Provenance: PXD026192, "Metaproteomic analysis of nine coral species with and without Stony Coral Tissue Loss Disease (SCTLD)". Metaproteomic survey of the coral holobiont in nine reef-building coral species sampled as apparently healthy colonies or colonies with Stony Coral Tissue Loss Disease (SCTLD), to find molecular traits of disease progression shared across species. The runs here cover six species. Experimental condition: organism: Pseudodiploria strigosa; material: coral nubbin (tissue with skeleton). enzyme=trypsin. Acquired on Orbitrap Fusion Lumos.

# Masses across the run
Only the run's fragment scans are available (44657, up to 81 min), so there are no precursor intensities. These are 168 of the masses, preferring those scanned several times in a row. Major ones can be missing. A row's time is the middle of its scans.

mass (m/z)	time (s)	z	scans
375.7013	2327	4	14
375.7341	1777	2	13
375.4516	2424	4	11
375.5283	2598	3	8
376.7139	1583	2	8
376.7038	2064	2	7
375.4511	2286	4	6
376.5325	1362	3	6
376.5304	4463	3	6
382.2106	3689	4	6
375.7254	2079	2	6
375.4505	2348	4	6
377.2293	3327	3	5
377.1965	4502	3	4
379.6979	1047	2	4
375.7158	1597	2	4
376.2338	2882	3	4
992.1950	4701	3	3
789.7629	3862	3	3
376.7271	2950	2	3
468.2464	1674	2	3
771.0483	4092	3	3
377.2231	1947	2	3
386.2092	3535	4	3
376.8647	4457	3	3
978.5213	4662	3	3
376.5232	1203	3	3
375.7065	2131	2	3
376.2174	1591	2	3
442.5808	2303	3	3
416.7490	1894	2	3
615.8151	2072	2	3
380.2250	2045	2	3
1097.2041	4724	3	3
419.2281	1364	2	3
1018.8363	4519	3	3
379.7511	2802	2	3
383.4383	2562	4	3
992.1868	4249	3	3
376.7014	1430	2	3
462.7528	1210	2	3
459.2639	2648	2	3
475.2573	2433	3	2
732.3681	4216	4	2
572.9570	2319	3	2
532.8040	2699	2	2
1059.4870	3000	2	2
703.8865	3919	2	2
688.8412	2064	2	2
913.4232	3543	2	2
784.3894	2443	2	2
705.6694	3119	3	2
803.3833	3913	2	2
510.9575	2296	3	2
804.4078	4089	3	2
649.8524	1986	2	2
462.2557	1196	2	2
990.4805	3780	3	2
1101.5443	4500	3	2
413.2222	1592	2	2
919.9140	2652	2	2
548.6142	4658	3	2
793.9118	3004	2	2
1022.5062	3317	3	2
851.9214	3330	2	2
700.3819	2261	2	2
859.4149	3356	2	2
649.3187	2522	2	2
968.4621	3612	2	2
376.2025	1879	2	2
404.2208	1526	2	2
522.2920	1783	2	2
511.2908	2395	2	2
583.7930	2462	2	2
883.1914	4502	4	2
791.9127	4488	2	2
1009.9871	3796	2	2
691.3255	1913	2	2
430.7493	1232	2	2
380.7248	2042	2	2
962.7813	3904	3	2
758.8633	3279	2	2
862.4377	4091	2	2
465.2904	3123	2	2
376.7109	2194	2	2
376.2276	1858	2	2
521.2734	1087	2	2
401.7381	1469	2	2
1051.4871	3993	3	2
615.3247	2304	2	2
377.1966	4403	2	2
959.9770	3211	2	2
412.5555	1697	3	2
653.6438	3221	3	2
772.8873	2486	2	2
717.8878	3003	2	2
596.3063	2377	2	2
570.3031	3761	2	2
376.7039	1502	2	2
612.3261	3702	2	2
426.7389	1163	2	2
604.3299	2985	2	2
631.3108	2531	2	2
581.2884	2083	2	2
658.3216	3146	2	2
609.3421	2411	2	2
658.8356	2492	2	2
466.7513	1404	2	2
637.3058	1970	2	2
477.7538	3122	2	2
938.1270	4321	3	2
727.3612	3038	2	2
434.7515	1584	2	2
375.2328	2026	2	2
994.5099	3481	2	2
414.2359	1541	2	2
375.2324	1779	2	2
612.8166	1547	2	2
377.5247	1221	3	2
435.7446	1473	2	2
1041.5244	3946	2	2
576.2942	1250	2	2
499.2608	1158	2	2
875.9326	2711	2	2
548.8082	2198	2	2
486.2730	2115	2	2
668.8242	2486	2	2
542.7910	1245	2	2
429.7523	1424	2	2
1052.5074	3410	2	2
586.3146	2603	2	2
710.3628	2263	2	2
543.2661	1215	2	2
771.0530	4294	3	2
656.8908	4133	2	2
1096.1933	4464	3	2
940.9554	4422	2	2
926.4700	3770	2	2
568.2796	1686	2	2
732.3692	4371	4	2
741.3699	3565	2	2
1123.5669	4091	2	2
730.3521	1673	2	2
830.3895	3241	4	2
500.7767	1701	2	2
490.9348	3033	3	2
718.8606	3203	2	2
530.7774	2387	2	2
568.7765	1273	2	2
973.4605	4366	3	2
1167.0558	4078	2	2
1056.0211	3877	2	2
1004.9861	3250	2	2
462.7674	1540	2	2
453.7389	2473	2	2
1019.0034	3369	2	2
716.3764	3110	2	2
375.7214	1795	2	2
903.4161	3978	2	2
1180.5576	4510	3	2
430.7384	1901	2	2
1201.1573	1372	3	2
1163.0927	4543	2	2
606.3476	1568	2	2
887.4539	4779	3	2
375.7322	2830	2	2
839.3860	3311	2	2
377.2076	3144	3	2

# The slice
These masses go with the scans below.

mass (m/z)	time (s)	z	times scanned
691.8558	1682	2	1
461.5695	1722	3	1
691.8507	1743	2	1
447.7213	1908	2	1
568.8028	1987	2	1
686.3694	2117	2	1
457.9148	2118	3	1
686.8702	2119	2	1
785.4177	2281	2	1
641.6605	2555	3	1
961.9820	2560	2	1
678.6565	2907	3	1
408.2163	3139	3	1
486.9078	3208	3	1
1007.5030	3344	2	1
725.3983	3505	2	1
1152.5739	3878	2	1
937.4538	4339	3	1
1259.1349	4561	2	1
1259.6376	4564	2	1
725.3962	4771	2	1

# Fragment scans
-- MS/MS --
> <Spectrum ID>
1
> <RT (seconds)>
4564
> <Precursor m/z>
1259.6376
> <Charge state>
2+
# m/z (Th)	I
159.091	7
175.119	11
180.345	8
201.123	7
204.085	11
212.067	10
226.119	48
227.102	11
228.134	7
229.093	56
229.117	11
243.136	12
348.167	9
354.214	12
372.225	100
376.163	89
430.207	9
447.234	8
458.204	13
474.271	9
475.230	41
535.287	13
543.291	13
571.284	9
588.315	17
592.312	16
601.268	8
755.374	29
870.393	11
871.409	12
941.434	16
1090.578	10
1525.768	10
Proposed sequence: NNFVLIYELLDEIADYGYPQK at M+1
Confidence in the match: 99%
Annotation: 201.123 = internal LD-CO, 212.067 = b2-NH3, 226.119 = internal PQ, 229.093 = b2, 229.117 = internal LD, 243.136 = internal EL, 348.167 = a3, 354.214 = y3-H2O, 372.225 = y3, 376.163 = b3, 447.234 = a4, 458.204 = b4-NH3, 474.271 = internal NFVL, 475.230 = b4, 535.287 = y4, 571.284 = b5-NH3, 588.315 = b5, 592.312 = y5, 755.374 = y6, 870.393 = y7, 941.434 = y8

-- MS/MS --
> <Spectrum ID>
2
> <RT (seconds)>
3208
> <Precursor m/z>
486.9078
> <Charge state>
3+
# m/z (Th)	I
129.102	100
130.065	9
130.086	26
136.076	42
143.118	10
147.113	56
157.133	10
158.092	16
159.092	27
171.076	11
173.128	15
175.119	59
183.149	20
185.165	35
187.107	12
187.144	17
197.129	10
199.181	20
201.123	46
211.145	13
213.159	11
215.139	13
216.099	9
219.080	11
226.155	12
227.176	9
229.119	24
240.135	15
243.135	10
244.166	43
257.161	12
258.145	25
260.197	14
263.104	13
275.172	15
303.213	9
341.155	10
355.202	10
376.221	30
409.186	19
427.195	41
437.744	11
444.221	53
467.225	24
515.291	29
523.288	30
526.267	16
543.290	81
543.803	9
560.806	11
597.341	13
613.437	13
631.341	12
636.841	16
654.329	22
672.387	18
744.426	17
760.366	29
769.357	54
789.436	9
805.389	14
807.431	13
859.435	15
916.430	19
Proposed sequence: KGGSNVFDMFTQK
Confidence in the match: 99%
Annotation: 129.102 = y1-H2O, 130.086 = y1-NH3, 147.113 = y1, 257.161 = y2-H2O, 258.145 = y2-NH3, 275.172 = y2, 376.221 = y3, 427.195 = b5-NH3, 444.221 = b5, 515.291 = a6, 523.288 = y4, 526.267 = b6-NH3, 543.290 = b6, 654.329 = y5, 769.357 = y6, 805.389 = b8, 916.430 = y7

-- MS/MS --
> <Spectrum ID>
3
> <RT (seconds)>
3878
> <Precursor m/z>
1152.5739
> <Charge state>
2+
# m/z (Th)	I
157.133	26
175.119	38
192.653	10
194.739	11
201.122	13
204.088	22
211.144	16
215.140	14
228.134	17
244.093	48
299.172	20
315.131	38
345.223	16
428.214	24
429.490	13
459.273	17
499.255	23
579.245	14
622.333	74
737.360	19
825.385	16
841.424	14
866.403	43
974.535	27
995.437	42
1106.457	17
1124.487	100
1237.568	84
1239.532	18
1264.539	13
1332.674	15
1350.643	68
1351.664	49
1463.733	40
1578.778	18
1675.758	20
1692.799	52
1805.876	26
Proposed sequence: no confident match

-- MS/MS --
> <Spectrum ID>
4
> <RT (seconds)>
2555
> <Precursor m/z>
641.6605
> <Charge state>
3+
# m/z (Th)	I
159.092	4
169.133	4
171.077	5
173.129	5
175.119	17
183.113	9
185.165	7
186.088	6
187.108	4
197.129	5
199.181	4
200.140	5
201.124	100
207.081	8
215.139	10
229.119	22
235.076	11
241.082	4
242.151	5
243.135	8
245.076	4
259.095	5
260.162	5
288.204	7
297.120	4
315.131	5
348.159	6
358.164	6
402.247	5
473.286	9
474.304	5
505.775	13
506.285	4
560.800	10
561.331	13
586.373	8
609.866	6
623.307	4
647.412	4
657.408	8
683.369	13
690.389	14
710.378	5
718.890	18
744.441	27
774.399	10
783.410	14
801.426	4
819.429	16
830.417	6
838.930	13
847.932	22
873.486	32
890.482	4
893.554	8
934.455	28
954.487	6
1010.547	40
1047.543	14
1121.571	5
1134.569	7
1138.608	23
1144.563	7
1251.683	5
Proposed sequence: DLEEANIQHESALANLR
Confidence in the match: 99%
Annotation: 175.119 = y1, 186.088 = internal AN, 201.124 = a2, 215.139 = internal LE-CO, 229.119 = b2, 241.082 = internal EE-H2O, 242.151 = internal IQ, 243.135 = internal LE, 259.095 = internal EE, 288.204 = y2, 297.120 = internal EAN-H2O, 315.131 = internal EAN, 358.164 = b3, 402.247 = y3, 473.286 = y4, 505.775 = y9^2, 560.800 = y10-H2O^2, 586.373 = y5, 657.408 = y6, 683.369 = y12^2, 710.378 = y13-NH3^2, 718.890 = y13^2, 744.441 = y7, 774.399 = y14-H2O^2, 783.410 = y14^2, 838.930 = y15-H2O^2, 847.932 = y15^2, 873.486 = y8, 1010.547 = y9, 1121.571 = y10-NH3, 1138.608 = y10, 1251.683 = y11

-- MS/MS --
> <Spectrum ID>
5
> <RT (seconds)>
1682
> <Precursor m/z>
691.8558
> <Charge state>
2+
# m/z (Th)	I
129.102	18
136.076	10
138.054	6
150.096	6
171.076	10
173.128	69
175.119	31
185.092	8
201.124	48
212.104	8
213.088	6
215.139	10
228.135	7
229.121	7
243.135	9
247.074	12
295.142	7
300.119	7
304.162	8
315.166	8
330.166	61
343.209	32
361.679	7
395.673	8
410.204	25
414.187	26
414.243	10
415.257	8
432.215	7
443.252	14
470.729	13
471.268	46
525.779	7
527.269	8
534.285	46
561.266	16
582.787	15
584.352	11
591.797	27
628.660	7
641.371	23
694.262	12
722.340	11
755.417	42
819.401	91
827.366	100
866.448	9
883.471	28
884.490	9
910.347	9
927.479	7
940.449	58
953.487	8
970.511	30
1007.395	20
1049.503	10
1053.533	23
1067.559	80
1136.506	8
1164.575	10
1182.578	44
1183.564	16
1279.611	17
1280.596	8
Proposed sequence: TVEILHEEQER
Confidence in the match: 90%
Annotation: 173.128 = a2, 175.119 = y1, 201.124 = b2, 215.139 = internal EI-CO, 229.121 = internal VE, 243.135 = internal EI, 304.162 = y2, 330.166 = b3, 414.187 = y6^2, 415.257 = a4, 443.252 = b4, 470.729 = y7^2, 527.269 = y8^2, 561.266 = y4, 582.787 = y9-H2O^2, 591.797 = y9^2, 827.366 = y6, 940.449 = y7, 1053.533 = y8, 1164.575 = y9-H2O, 1182.578 = y9

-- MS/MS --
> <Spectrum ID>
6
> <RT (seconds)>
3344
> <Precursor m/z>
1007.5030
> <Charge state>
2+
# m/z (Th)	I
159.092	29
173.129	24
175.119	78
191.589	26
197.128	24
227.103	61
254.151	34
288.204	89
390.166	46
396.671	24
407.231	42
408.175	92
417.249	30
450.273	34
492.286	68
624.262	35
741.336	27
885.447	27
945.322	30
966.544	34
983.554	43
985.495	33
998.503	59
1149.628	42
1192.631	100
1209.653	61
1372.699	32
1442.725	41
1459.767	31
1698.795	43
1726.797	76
Proposed sequence: [+42.0106]-TTYFSYPEPALREELR
Confidence in the match: 99%
Annotation: 175.119 = y1, 227.103 = b2-H2O, 288.204 = y2, 390.166 = b3-H2O, 408.175 = b3, 417.249 = y3, 492.286 = y8^2, 624.262 = b5-H2O, 885.447 = y14^2, 966.544 = y8-NH3, 983.554 = y8, 998.503 = prec-H2O^2, 1192.631 = y10-NH3, 1209.653 = y10, 1372.699 = y11, 1442.725 = y12-NH3, 1459.767 = y12, 1698.795 = a14, 1726.797 = b14

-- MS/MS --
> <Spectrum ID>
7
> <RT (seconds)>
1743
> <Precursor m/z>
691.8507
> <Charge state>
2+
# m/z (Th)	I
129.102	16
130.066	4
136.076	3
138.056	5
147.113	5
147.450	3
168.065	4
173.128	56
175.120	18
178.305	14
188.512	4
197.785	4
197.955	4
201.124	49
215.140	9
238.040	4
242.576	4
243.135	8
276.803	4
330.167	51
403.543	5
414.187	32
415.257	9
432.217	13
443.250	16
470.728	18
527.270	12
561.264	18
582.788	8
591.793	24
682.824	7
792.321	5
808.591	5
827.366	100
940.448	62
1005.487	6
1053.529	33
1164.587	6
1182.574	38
Same precursor as scan 5. Recurring here: that scan's y6, y6^2, y7, y7^2, y8, y8^2, y9 and y9^2.
Proposed sequence: TVEILHEEQER
Confidence in the match: 99%
Annotation: 173.128 = a2, 175.120 = y1, 201.124 = b2, 215.140 = internal EI-CO, 243.135 = internal EI, 330.167 = b3, 414.187 = y6^2, 415.257 = a4, 432.217 = y3, 443.250 = b4, 470.728 = y7^2, 527.270 = y8^2, 561.264 = y4, 582.788 = y9-H2O^2, 591.793 = y9^2, 827.366 = y6, 940.448 = y7, 1053.529 = y8, 1182.574 = y9

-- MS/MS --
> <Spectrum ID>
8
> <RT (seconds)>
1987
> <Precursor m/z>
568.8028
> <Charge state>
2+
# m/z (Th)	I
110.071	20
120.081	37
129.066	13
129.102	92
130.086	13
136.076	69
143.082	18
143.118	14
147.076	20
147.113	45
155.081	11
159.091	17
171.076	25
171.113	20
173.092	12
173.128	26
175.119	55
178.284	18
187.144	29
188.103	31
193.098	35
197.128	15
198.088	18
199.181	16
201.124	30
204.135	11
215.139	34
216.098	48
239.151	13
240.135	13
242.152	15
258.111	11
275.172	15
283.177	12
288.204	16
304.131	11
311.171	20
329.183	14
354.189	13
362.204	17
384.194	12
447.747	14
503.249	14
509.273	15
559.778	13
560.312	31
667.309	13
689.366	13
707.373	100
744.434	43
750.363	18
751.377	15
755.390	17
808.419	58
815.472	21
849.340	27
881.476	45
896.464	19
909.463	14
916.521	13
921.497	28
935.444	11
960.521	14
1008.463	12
Proposed sequence: NTLTPTFSAGK
Confidence in the match: 99%
Annotation: 120.081 = imm F, 129.102 = y1-H2O, 130.086 = y1-NH3, 147.113 = y1, 188.103 = a2, 198.088 = b2-H2O, 204.135 = y2, 216.098 = b2, 275.172 = y3, 311.171 = b3-H2O, 329.183 = b3, 354.189 = y7^2, 362.204 = y4, 509.273 = y5, 689.366 = y7-H2O, 707.373 = y7, 808.419 = y8, 921.497 = y9

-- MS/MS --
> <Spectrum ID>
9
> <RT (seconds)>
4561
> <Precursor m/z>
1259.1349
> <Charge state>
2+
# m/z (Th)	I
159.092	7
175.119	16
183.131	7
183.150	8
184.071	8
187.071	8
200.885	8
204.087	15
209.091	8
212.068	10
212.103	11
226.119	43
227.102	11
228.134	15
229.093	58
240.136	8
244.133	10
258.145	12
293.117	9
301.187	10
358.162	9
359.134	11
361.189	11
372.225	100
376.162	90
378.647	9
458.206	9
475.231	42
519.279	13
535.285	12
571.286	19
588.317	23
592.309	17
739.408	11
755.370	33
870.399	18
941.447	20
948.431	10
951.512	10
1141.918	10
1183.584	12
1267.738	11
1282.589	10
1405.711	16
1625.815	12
Proposed sequence: NNFVLIYELLDEIADYGYPQK
Confidence in the match: 99%
Annotation: 187.071 = internal AD, 212.068 = b2-NH3, 226.119 = internal PQ, 229.093 = b2, 258.145 = y2-NH3, 358.162 = internal LDE, 359.134 = b3-NH3, 361.189 = internal NFV, 372.225 = y3, 376.162 = b3, 458.206 = b4-NH3, 475.231 = b4, 519.279 = internal LIYE, 535.285 = y4, 571.286 = b5-NH3, 588.317 = b5, 592.309 = y5, 755.370 = y6, 870.399 = y7, 941.447 = y8

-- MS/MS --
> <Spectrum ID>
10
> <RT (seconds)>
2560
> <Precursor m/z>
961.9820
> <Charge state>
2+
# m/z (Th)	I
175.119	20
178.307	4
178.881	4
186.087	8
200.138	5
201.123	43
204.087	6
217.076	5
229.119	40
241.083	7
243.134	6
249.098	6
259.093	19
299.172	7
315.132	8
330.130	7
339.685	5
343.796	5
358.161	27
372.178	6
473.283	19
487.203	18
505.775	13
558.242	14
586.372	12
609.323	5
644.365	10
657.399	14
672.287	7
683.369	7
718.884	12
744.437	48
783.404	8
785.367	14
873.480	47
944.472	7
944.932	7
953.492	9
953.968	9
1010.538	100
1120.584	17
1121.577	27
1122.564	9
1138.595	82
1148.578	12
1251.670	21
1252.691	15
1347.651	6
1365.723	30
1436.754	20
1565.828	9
The same neutral mass as scan 4, in a different charge state and at about the same time. Recurring here: that scan's y8, y9, y9^2, y10, y11, y12^2, y13^2 and y14^2.
Proposed sequence: DLEEANIQHESALANLR
Confidence in the match: 99%
Annotation: 175.119 = y1, 186.087 = internal AN, 201.123 = a2, 229.119 = b2, 241.083 = internal EE-H2O, 243.134 = internal LE, 259.093 = internal EE, 299.172 = internal ANI, 315.132 = internal EAN, 330.130 = internal EEA, 358.161 = b3, 372.178 = internal LEE, 473.283 = y4, 487.203 = b4, 505.775 = y9^2, 558.242 = b5, 586.372 = y5, 657.399 = y6, 672.287 = b6, 683.369 = y12^2, 718.884 = y13^2, 744.437 = y7, 783.404 = y14^2, 785.367 = b7, 873.480 = y8, 1010.538 = y9, 1120.584 = y10-H2O, 1121.577 = y10-NH3, 1138.595 = y10, 1251.670 = y11, 1365.723 = y12, 1436.754 = y13

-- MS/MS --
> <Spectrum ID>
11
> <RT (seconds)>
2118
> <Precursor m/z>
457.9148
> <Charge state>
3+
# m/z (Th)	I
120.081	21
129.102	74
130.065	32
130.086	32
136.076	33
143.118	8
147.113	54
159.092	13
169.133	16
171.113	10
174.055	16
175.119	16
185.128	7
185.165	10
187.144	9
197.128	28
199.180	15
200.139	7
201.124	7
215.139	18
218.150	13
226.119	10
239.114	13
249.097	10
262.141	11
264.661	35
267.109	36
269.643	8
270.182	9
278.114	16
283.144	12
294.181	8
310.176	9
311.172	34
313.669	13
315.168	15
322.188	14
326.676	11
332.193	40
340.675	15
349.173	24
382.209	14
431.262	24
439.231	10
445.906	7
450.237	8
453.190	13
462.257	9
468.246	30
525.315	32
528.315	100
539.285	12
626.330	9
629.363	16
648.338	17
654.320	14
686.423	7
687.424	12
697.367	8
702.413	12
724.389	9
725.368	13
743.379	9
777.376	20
Proposed sequence: ELKDWATPVNAK
Confidence in the match: 99%
Annotation: 129.102 = y1-H2O, 130.086 = y1-NH3, 147.113 = y1, 159.092 = imm W, 200.139 = y2-H2O, 201.124 = y2-NH3, 215.139 = a2, 218.150 = y2, 264.661 = y5^2, 311.172 = internal PVN, 315.168 = y3-NH3, 332.193 = y3, 382.209 = internal PVNA, 431.262 = y4, 468.246 = b4-H2O, 528.315 = y5, 629.363 = y6, 654.320 = b5-H2O, 725.368 = b6-H2O, 743.379 = b6

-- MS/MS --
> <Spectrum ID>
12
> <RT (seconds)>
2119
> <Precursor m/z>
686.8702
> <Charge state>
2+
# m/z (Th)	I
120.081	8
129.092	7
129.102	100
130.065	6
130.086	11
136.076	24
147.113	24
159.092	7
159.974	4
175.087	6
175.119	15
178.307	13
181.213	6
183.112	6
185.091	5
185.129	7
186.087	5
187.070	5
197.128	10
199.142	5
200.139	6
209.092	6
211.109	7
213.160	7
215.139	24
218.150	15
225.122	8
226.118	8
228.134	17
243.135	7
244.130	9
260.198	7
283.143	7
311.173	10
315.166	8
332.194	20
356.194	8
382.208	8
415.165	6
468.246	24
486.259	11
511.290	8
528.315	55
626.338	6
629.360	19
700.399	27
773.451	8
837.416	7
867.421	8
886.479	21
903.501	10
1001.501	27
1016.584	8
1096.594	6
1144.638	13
Proposed sequence: ELKDWATPVNAK at M+1
Confidence in the match: 99%
Annotation: 129.102 = y1-H2O, 130.086 = y1-NH3, 147.113 = y1, 159.092 = imm W, 186.087 = internal NA, 197.128 = internal PV, 200.139 = y2-H2O, 215.139 = a2, 218.150 = y2, 225.122 = b2-H2O, 243.135 = b2, 244.130 = internal KD, 311.173 = internal PVN, 315.166 = y3-NH3, 332.194 = y3, 382.208 = internal PVNA, 468.246 = b4-H2O, 486.259 = b4, 511.290 = y5-NH3, 528.315 = y5, 629.360 = y6, 700.399 = y7, 886.479 = y8, 1001.501 = y9

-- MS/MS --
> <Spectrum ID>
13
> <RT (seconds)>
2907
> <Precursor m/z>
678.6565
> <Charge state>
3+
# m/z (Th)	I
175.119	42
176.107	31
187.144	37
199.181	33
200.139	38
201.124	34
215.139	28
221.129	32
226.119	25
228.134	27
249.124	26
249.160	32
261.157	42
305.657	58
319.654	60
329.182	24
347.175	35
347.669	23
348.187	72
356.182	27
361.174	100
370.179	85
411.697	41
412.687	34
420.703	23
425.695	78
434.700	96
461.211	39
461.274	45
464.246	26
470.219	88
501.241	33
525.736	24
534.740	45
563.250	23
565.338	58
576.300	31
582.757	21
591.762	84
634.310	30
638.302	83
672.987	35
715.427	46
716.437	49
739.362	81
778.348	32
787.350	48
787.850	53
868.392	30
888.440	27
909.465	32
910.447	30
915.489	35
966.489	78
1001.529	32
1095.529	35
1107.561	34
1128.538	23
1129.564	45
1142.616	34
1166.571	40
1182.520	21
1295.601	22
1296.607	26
Proposed sequence: GTRGEHTEAEGGIYDISNK
Confidence in the match: 99%
Annotation: 201.124 = internal IS, 228.134 = internal GGI, 261.157 = y2, 319.654 = b6^2, 348.187 = y3, 361.174 = b7-H2O^2, 370.179 = b7^2, 425.695 = b8-H2O^2, 434.700 = b8^2, 461.211 = b9-H2O^2, 461.274 = y4, 470.219 = b9^2, 501.241 = b5, 525.736 = b10-H2O^2, 534.740 = b10^2, 563.250 = b11^2, 576.300 = y5, 582.757 = b12-H2O^2, 591.762 = b12^2, 638.302 = b6, 672.987 = prec-NH3^3, 778.348 = b15-H2O^2, 787.350 = b15^2, 787.850 = b15^2 13C, 868.392 = b8, 909.465 = y8, 966.489 = y9, 1095.529 = y10, 1166.571 = y11, 1182.520 = b12, 1295.601 = b13, 1296.607 = b13 13C

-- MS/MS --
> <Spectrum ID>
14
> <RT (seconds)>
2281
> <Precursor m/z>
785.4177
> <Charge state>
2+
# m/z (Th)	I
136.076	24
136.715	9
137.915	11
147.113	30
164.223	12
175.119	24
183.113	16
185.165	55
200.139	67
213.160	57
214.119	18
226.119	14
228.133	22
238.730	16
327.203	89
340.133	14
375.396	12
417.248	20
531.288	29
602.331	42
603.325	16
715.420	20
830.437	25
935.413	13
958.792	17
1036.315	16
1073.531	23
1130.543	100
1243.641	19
Proposed sequence: LVNIGNEDIANGNVK
Confidence in the match: 99%
Annotation: 147.113 = y1, 185.165 = a2, 200.139 = internal NI-CO, 213.160 = b2, 214.119 = internal VN, 228.133 = internal NI, 327.203 = b3, 417.248 = y4, 531.288 = y5, 602.331 = y6, 715.420 = y7, 830.437 = y8, 1073.531 = y10, 1130.543 = y11, 1243.641 = y12

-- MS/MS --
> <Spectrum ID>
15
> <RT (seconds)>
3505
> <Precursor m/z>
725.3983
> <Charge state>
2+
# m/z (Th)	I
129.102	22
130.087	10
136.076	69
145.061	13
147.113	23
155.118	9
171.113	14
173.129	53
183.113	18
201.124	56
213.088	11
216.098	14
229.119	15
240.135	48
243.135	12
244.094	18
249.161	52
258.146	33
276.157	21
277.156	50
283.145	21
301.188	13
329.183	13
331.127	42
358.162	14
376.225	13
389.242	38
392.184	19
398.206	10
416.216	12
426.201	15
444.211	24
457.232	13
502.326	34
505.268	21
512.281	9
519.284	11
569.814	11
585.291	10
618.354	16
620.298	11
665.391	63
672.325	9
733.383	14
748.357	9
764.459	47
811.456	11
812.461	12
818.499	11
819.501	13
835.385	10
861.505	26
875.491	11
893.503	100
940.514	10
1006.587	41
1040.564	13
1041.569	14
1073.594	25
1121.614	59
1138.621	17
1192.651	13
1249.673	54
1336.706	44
Proposed sequence: LSGADIEVYLLEK
Confidence in the match: 99%
Annotation: 129.102 = y1-H2O, 130.087 = y1-NH3, 136.076 = imm Y, 145.061 = internal SG, 147.113 = y1, 173.129 = a2, 183.113 = b2-H2O, 201.124 = b2, 216.098 = internal SGA, 229.119 = internal DI, 240.135 = b3-H2O, 243.135 = internal IE, 244.094 = internal GAD, 249.161 = internal YL-CO, 258.146 = b3, 276.157 = y2, 277.156 = internal YL, 301.188 = a4, 329.183 = b4, 331.127 = internal SGAD, 358.162 = internal DIE, 376.225 = internal VYL, 389.242 = y3, 392.184 = internal EVY, 416.216 = a5, 426.201 = b5-H2O, 444.211 = b5, 457.232 = internal DIEV, 502.326 = y4, 505.268 = internal IEVY, 519.284 = internal YLLE, 665.391 = y5, 764.459 = y6, 875.491 = y7-H2O, 893.503 = y7, 1006.587 = y8, 1121.614 = y9, 1192.651 = y10, 1249.673 = y11, 1336.706 = y12

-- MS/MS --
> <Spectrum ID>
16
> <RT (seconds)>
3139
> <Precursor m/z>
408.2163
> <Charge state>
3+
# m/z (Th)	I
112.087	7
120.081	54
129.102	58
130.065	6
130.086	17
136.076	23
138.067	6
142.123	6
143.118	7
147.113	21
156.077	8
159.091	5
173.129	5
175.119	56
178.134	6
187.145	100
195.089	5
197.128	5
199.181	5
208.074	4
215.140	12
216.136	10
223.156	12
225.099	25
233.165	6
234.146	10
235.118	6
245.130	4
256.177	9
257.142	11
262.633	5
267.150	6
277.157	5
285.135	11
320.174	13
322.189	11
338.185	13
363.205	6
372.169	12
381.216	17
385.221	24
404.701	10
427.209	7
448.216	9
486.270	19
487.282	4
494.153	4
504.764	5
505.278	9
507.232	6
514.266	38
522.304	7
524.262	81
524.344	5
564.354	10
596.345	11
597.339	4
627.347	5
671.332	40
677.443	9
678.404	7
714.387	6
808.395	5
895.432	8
Proposed sequence: TIISHFPHDR
Confidence in the match: 99%
Annotation: 112.087 = imm R-NH3, 120.081 = imm F, 175.119 = y1, 187.145 = a2, 197.128 = b2-H2O, 215.140 = b2, 225.099 = internal SH, 245.130 = internal FP, 257.142 = internal HF-CO, 262.633 = y4^2, 285.135 = internal HF, 320.174 = internal ISH-H2O, 338.185 = internal ISH, 372.169 = internal SHF, 404.701 = y6^2, 427.209 = y3, 448.216 = y7^2, 504.764 = y8^2, 507.232 = y4-NH3, 524.262 = y4, 671.332 = y5, 808.395 = y6, 895.432 = y7

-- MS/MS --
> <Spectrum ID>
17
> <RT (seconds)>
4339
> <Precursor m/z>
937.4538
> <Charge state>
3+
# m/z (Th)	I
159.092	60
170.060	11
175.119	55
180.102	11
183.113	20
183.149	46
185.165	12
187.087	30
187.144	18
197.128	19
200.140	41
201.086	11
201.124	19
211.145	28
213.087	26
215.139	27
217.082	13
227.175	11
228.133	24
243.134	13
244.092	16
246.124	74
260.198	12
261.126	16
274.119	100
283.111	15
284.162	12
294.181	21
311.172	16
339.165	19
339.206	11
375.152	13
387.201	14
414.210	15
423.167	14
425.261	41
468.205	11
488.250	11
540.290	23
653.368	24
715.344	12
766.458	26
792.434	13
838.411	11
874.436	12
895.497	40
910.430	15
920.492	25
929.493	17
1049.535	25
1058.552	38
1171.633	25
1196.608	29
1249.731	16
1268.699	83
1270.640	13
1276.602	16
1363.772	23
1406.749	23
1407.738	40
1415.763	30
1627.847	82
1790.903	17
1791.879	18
Proposed sequence: none found

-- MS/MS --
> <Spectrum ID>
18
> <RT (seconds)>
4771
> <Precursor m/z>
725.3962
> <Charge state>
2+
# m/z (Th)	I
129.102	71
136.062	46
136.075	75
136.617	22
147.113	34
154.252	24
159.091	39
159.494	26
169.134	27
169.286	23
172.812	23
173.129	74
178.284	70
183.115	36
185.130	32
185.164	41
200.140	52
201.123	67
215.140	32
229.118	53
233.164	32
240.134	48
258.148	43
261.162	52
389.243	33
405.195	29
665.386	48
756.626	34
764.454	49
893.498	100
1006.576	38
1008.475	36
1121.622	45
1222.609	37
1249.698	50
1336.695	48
The same precursor as scan 15, but 21 min later. Recurring here: scan 15's y1, y3, y5, y6, y7, y8, y9 and y12.
Proposed sequence: LSGADIEVYLLEK
Confidence in the match: 99%
Annotation: 129.102 = y1-H2O, 136.075 = imm Y, 147.113 = y1, 173.129 = a2, 183.115 = b2-H2O, 201.123 = b2, 229.118 = internal DI, 240.134 = b3-H2O, 258.148 = b3, 389.243 = y3, 665.386 = y5, 764.454 = y6, 893.498 = y7, 1006.576 = y8, 1121.622 = y9, 1336.695 = y12

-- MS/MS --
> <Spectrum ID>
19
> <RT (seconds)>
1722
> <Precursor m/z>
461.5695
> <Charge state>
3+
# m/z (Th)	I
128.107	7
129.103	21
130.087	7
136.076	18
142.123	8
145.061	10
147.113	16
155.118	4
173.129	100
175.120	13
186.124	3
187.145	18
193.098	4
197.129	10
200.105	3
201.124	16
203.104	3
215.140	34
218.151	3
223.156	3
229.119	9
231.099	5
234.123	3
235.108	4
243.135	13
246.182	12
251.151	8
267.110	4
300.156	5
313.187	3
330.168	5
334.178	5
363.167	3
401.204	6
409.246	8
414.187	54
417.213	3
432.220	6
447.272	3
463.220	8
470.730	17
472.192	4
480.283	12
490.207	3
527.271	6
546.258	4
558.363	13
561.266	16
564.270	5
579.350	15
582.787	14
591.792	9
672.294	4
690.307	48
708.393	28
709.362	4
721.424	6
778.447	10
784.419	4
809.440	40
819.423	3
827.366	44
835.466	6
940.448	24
The same neutral mass as scan 7, in a different charge state and at about the same time. Recurring here: that scan's y3, y4, y6, y6^2, y7, y7^2, y8^2 and y9^2.
Proposed sequence: TVEILHEEQER
Confidence in the match: 99%
Annotation: 173.129 = a2, 175.120 = y1, 201.124 = b2, 215.140 = internal EI-CO, 223.156 = internal LH-CO, 229.119 = internal VE, 243.135 = internal EI, 251.151 = internal LH, 267.110 = internal HE, 330.168 = b3, 414.187 = y6^2, 432.220 = y3, 470.730 = y7^2, 527.271 = y8^2, 561.266 = y4, 582.787 = y9-H2O^2, 591.792 = y9^2, 672.294 = y5-H2O, 690.307 = y5, 827.366 = y6, 940.448 = y7

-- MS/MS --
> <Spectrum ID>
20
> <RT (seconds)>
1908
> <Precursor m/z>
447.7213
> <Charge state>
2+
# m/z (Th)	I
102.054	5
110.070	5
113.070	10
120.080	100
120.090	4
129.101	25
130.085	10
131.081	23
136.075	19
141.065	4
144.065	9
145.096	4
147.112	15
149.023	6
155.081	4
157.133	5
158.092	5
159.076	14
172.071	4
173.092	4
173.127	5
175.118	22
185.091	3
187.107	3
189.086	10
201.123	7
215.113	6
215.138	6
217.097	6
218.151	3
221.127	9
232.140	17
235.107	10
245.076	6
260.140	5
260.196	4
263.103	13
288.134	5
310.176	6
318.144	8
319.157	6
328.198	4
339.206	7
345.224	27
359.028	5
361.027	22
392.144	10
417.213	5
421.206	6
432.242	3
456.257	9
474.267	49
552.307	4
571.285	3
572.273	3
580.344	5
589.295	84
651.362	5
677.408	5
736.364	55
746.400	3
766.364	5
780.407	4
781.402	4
Proposed sequence: GTFDEIGR
Confidence in the match: 99%
Annotation: 102.054 = imm E, 120.080 = imm F, 131.081 = a2, 141.065 = b2-H2O, 158.092 = y1-NH3, 159.076 = b2, 175.118 = y1, 215.113 = y2-NH3, 232.140 = y2, 235.107 = internal FD-CO, 245.076 = internal DE, 263.103 = internal FD, 288.134 = b3-H2O, 328.198 = y3-NH3, 345.224 = y3, 392.144 = internal FDE, 456.257 = y4-H2O, 474.267 = y4, 571.285 = y5-H2O, 572.273 = y5-NH3, 589.295 = y5, 736.364 = y6

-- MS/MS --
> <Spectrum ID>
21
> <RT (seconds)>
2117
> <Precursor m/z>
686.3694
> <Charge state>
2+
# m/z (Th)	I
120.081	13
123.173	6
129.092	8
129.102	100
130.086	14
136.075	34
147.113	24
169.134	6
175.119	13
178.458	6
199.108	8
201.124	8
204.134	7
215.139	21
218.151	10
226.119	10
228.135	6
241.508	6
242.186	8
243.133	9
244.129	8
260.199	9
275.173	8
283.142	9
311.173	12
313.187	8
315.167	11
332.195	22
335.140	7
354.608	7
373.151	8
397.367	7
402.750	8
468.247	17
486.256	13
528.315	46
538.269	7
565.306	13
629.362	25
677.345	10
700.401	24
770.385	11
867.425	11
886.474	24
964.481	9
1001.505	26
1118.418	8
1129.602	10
Same neutral mass as scan 11, in a different charge state and at about the same time. Shared peaks include scan 11's y1, y2, y3, y5 and y6.
Proposed sequence: ELKDWATPVNAK
Confidence in the match: 99%
Annotation: 129.102 = y1-H2O, 130.086 = y1-NH3, 147.113 = y1, 199.108 = internal TP, 201.124 = y2-NH3, 215.139 = a2, 218.151 = y2, 242.186 = internal LK, 243.133 = b2, 244.129 = internal KD, 311.173 = internal PVN, 315.167 = y3-NH3, 332.195 = y3, 373.151 = internal DWA, 468.247 = b4-H2O, 486.256 = b4, 528.315 = y5, 565.306 = y10^2, 629.362 = y6, 700.401 = y7, 886.474 = y8, 1001.505 = y9, 1129.602 = y10

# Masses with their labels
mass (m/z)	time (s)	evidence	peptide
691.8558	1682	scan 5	TVEILHEEQER
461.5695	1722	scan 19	TVEILHEEQER
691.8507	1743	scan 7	TVEILHEEQER
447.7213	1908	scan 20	GTFDEIGR
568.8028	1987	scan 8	NTLTPTFSAGK
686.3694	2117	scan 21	ELKDWATPVNAK
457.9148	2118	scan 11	ELKDWATPVNAK
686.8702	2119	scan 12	ELKDWATPVNAK at M+1
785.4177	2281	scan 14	LVNIGNEDIANGNVK
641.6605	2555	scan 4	DLEEANIQHESALANLR
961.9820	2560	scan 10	DLEEANIQHESALANLR
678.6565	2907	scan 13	GTRGEHTEAEGGIYDISNK
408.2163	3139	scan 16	TIISHFPHDR
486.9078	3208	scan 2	KGGSNVFDMFTQK
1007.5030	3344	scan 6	[+42.0106]-TTYFSYPEPALREELR
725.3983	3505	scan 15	LSGADIEVYLLEK
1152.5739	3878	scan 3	unlabelled
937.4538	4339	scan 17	unlabelled
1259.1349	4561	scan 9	NNFVLIYELLDEIADYGYPQK
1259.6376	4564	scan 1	NNFVLIYELLDEIADYGYPQK at M+1
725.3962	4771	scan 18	LSGADIEVYLLEK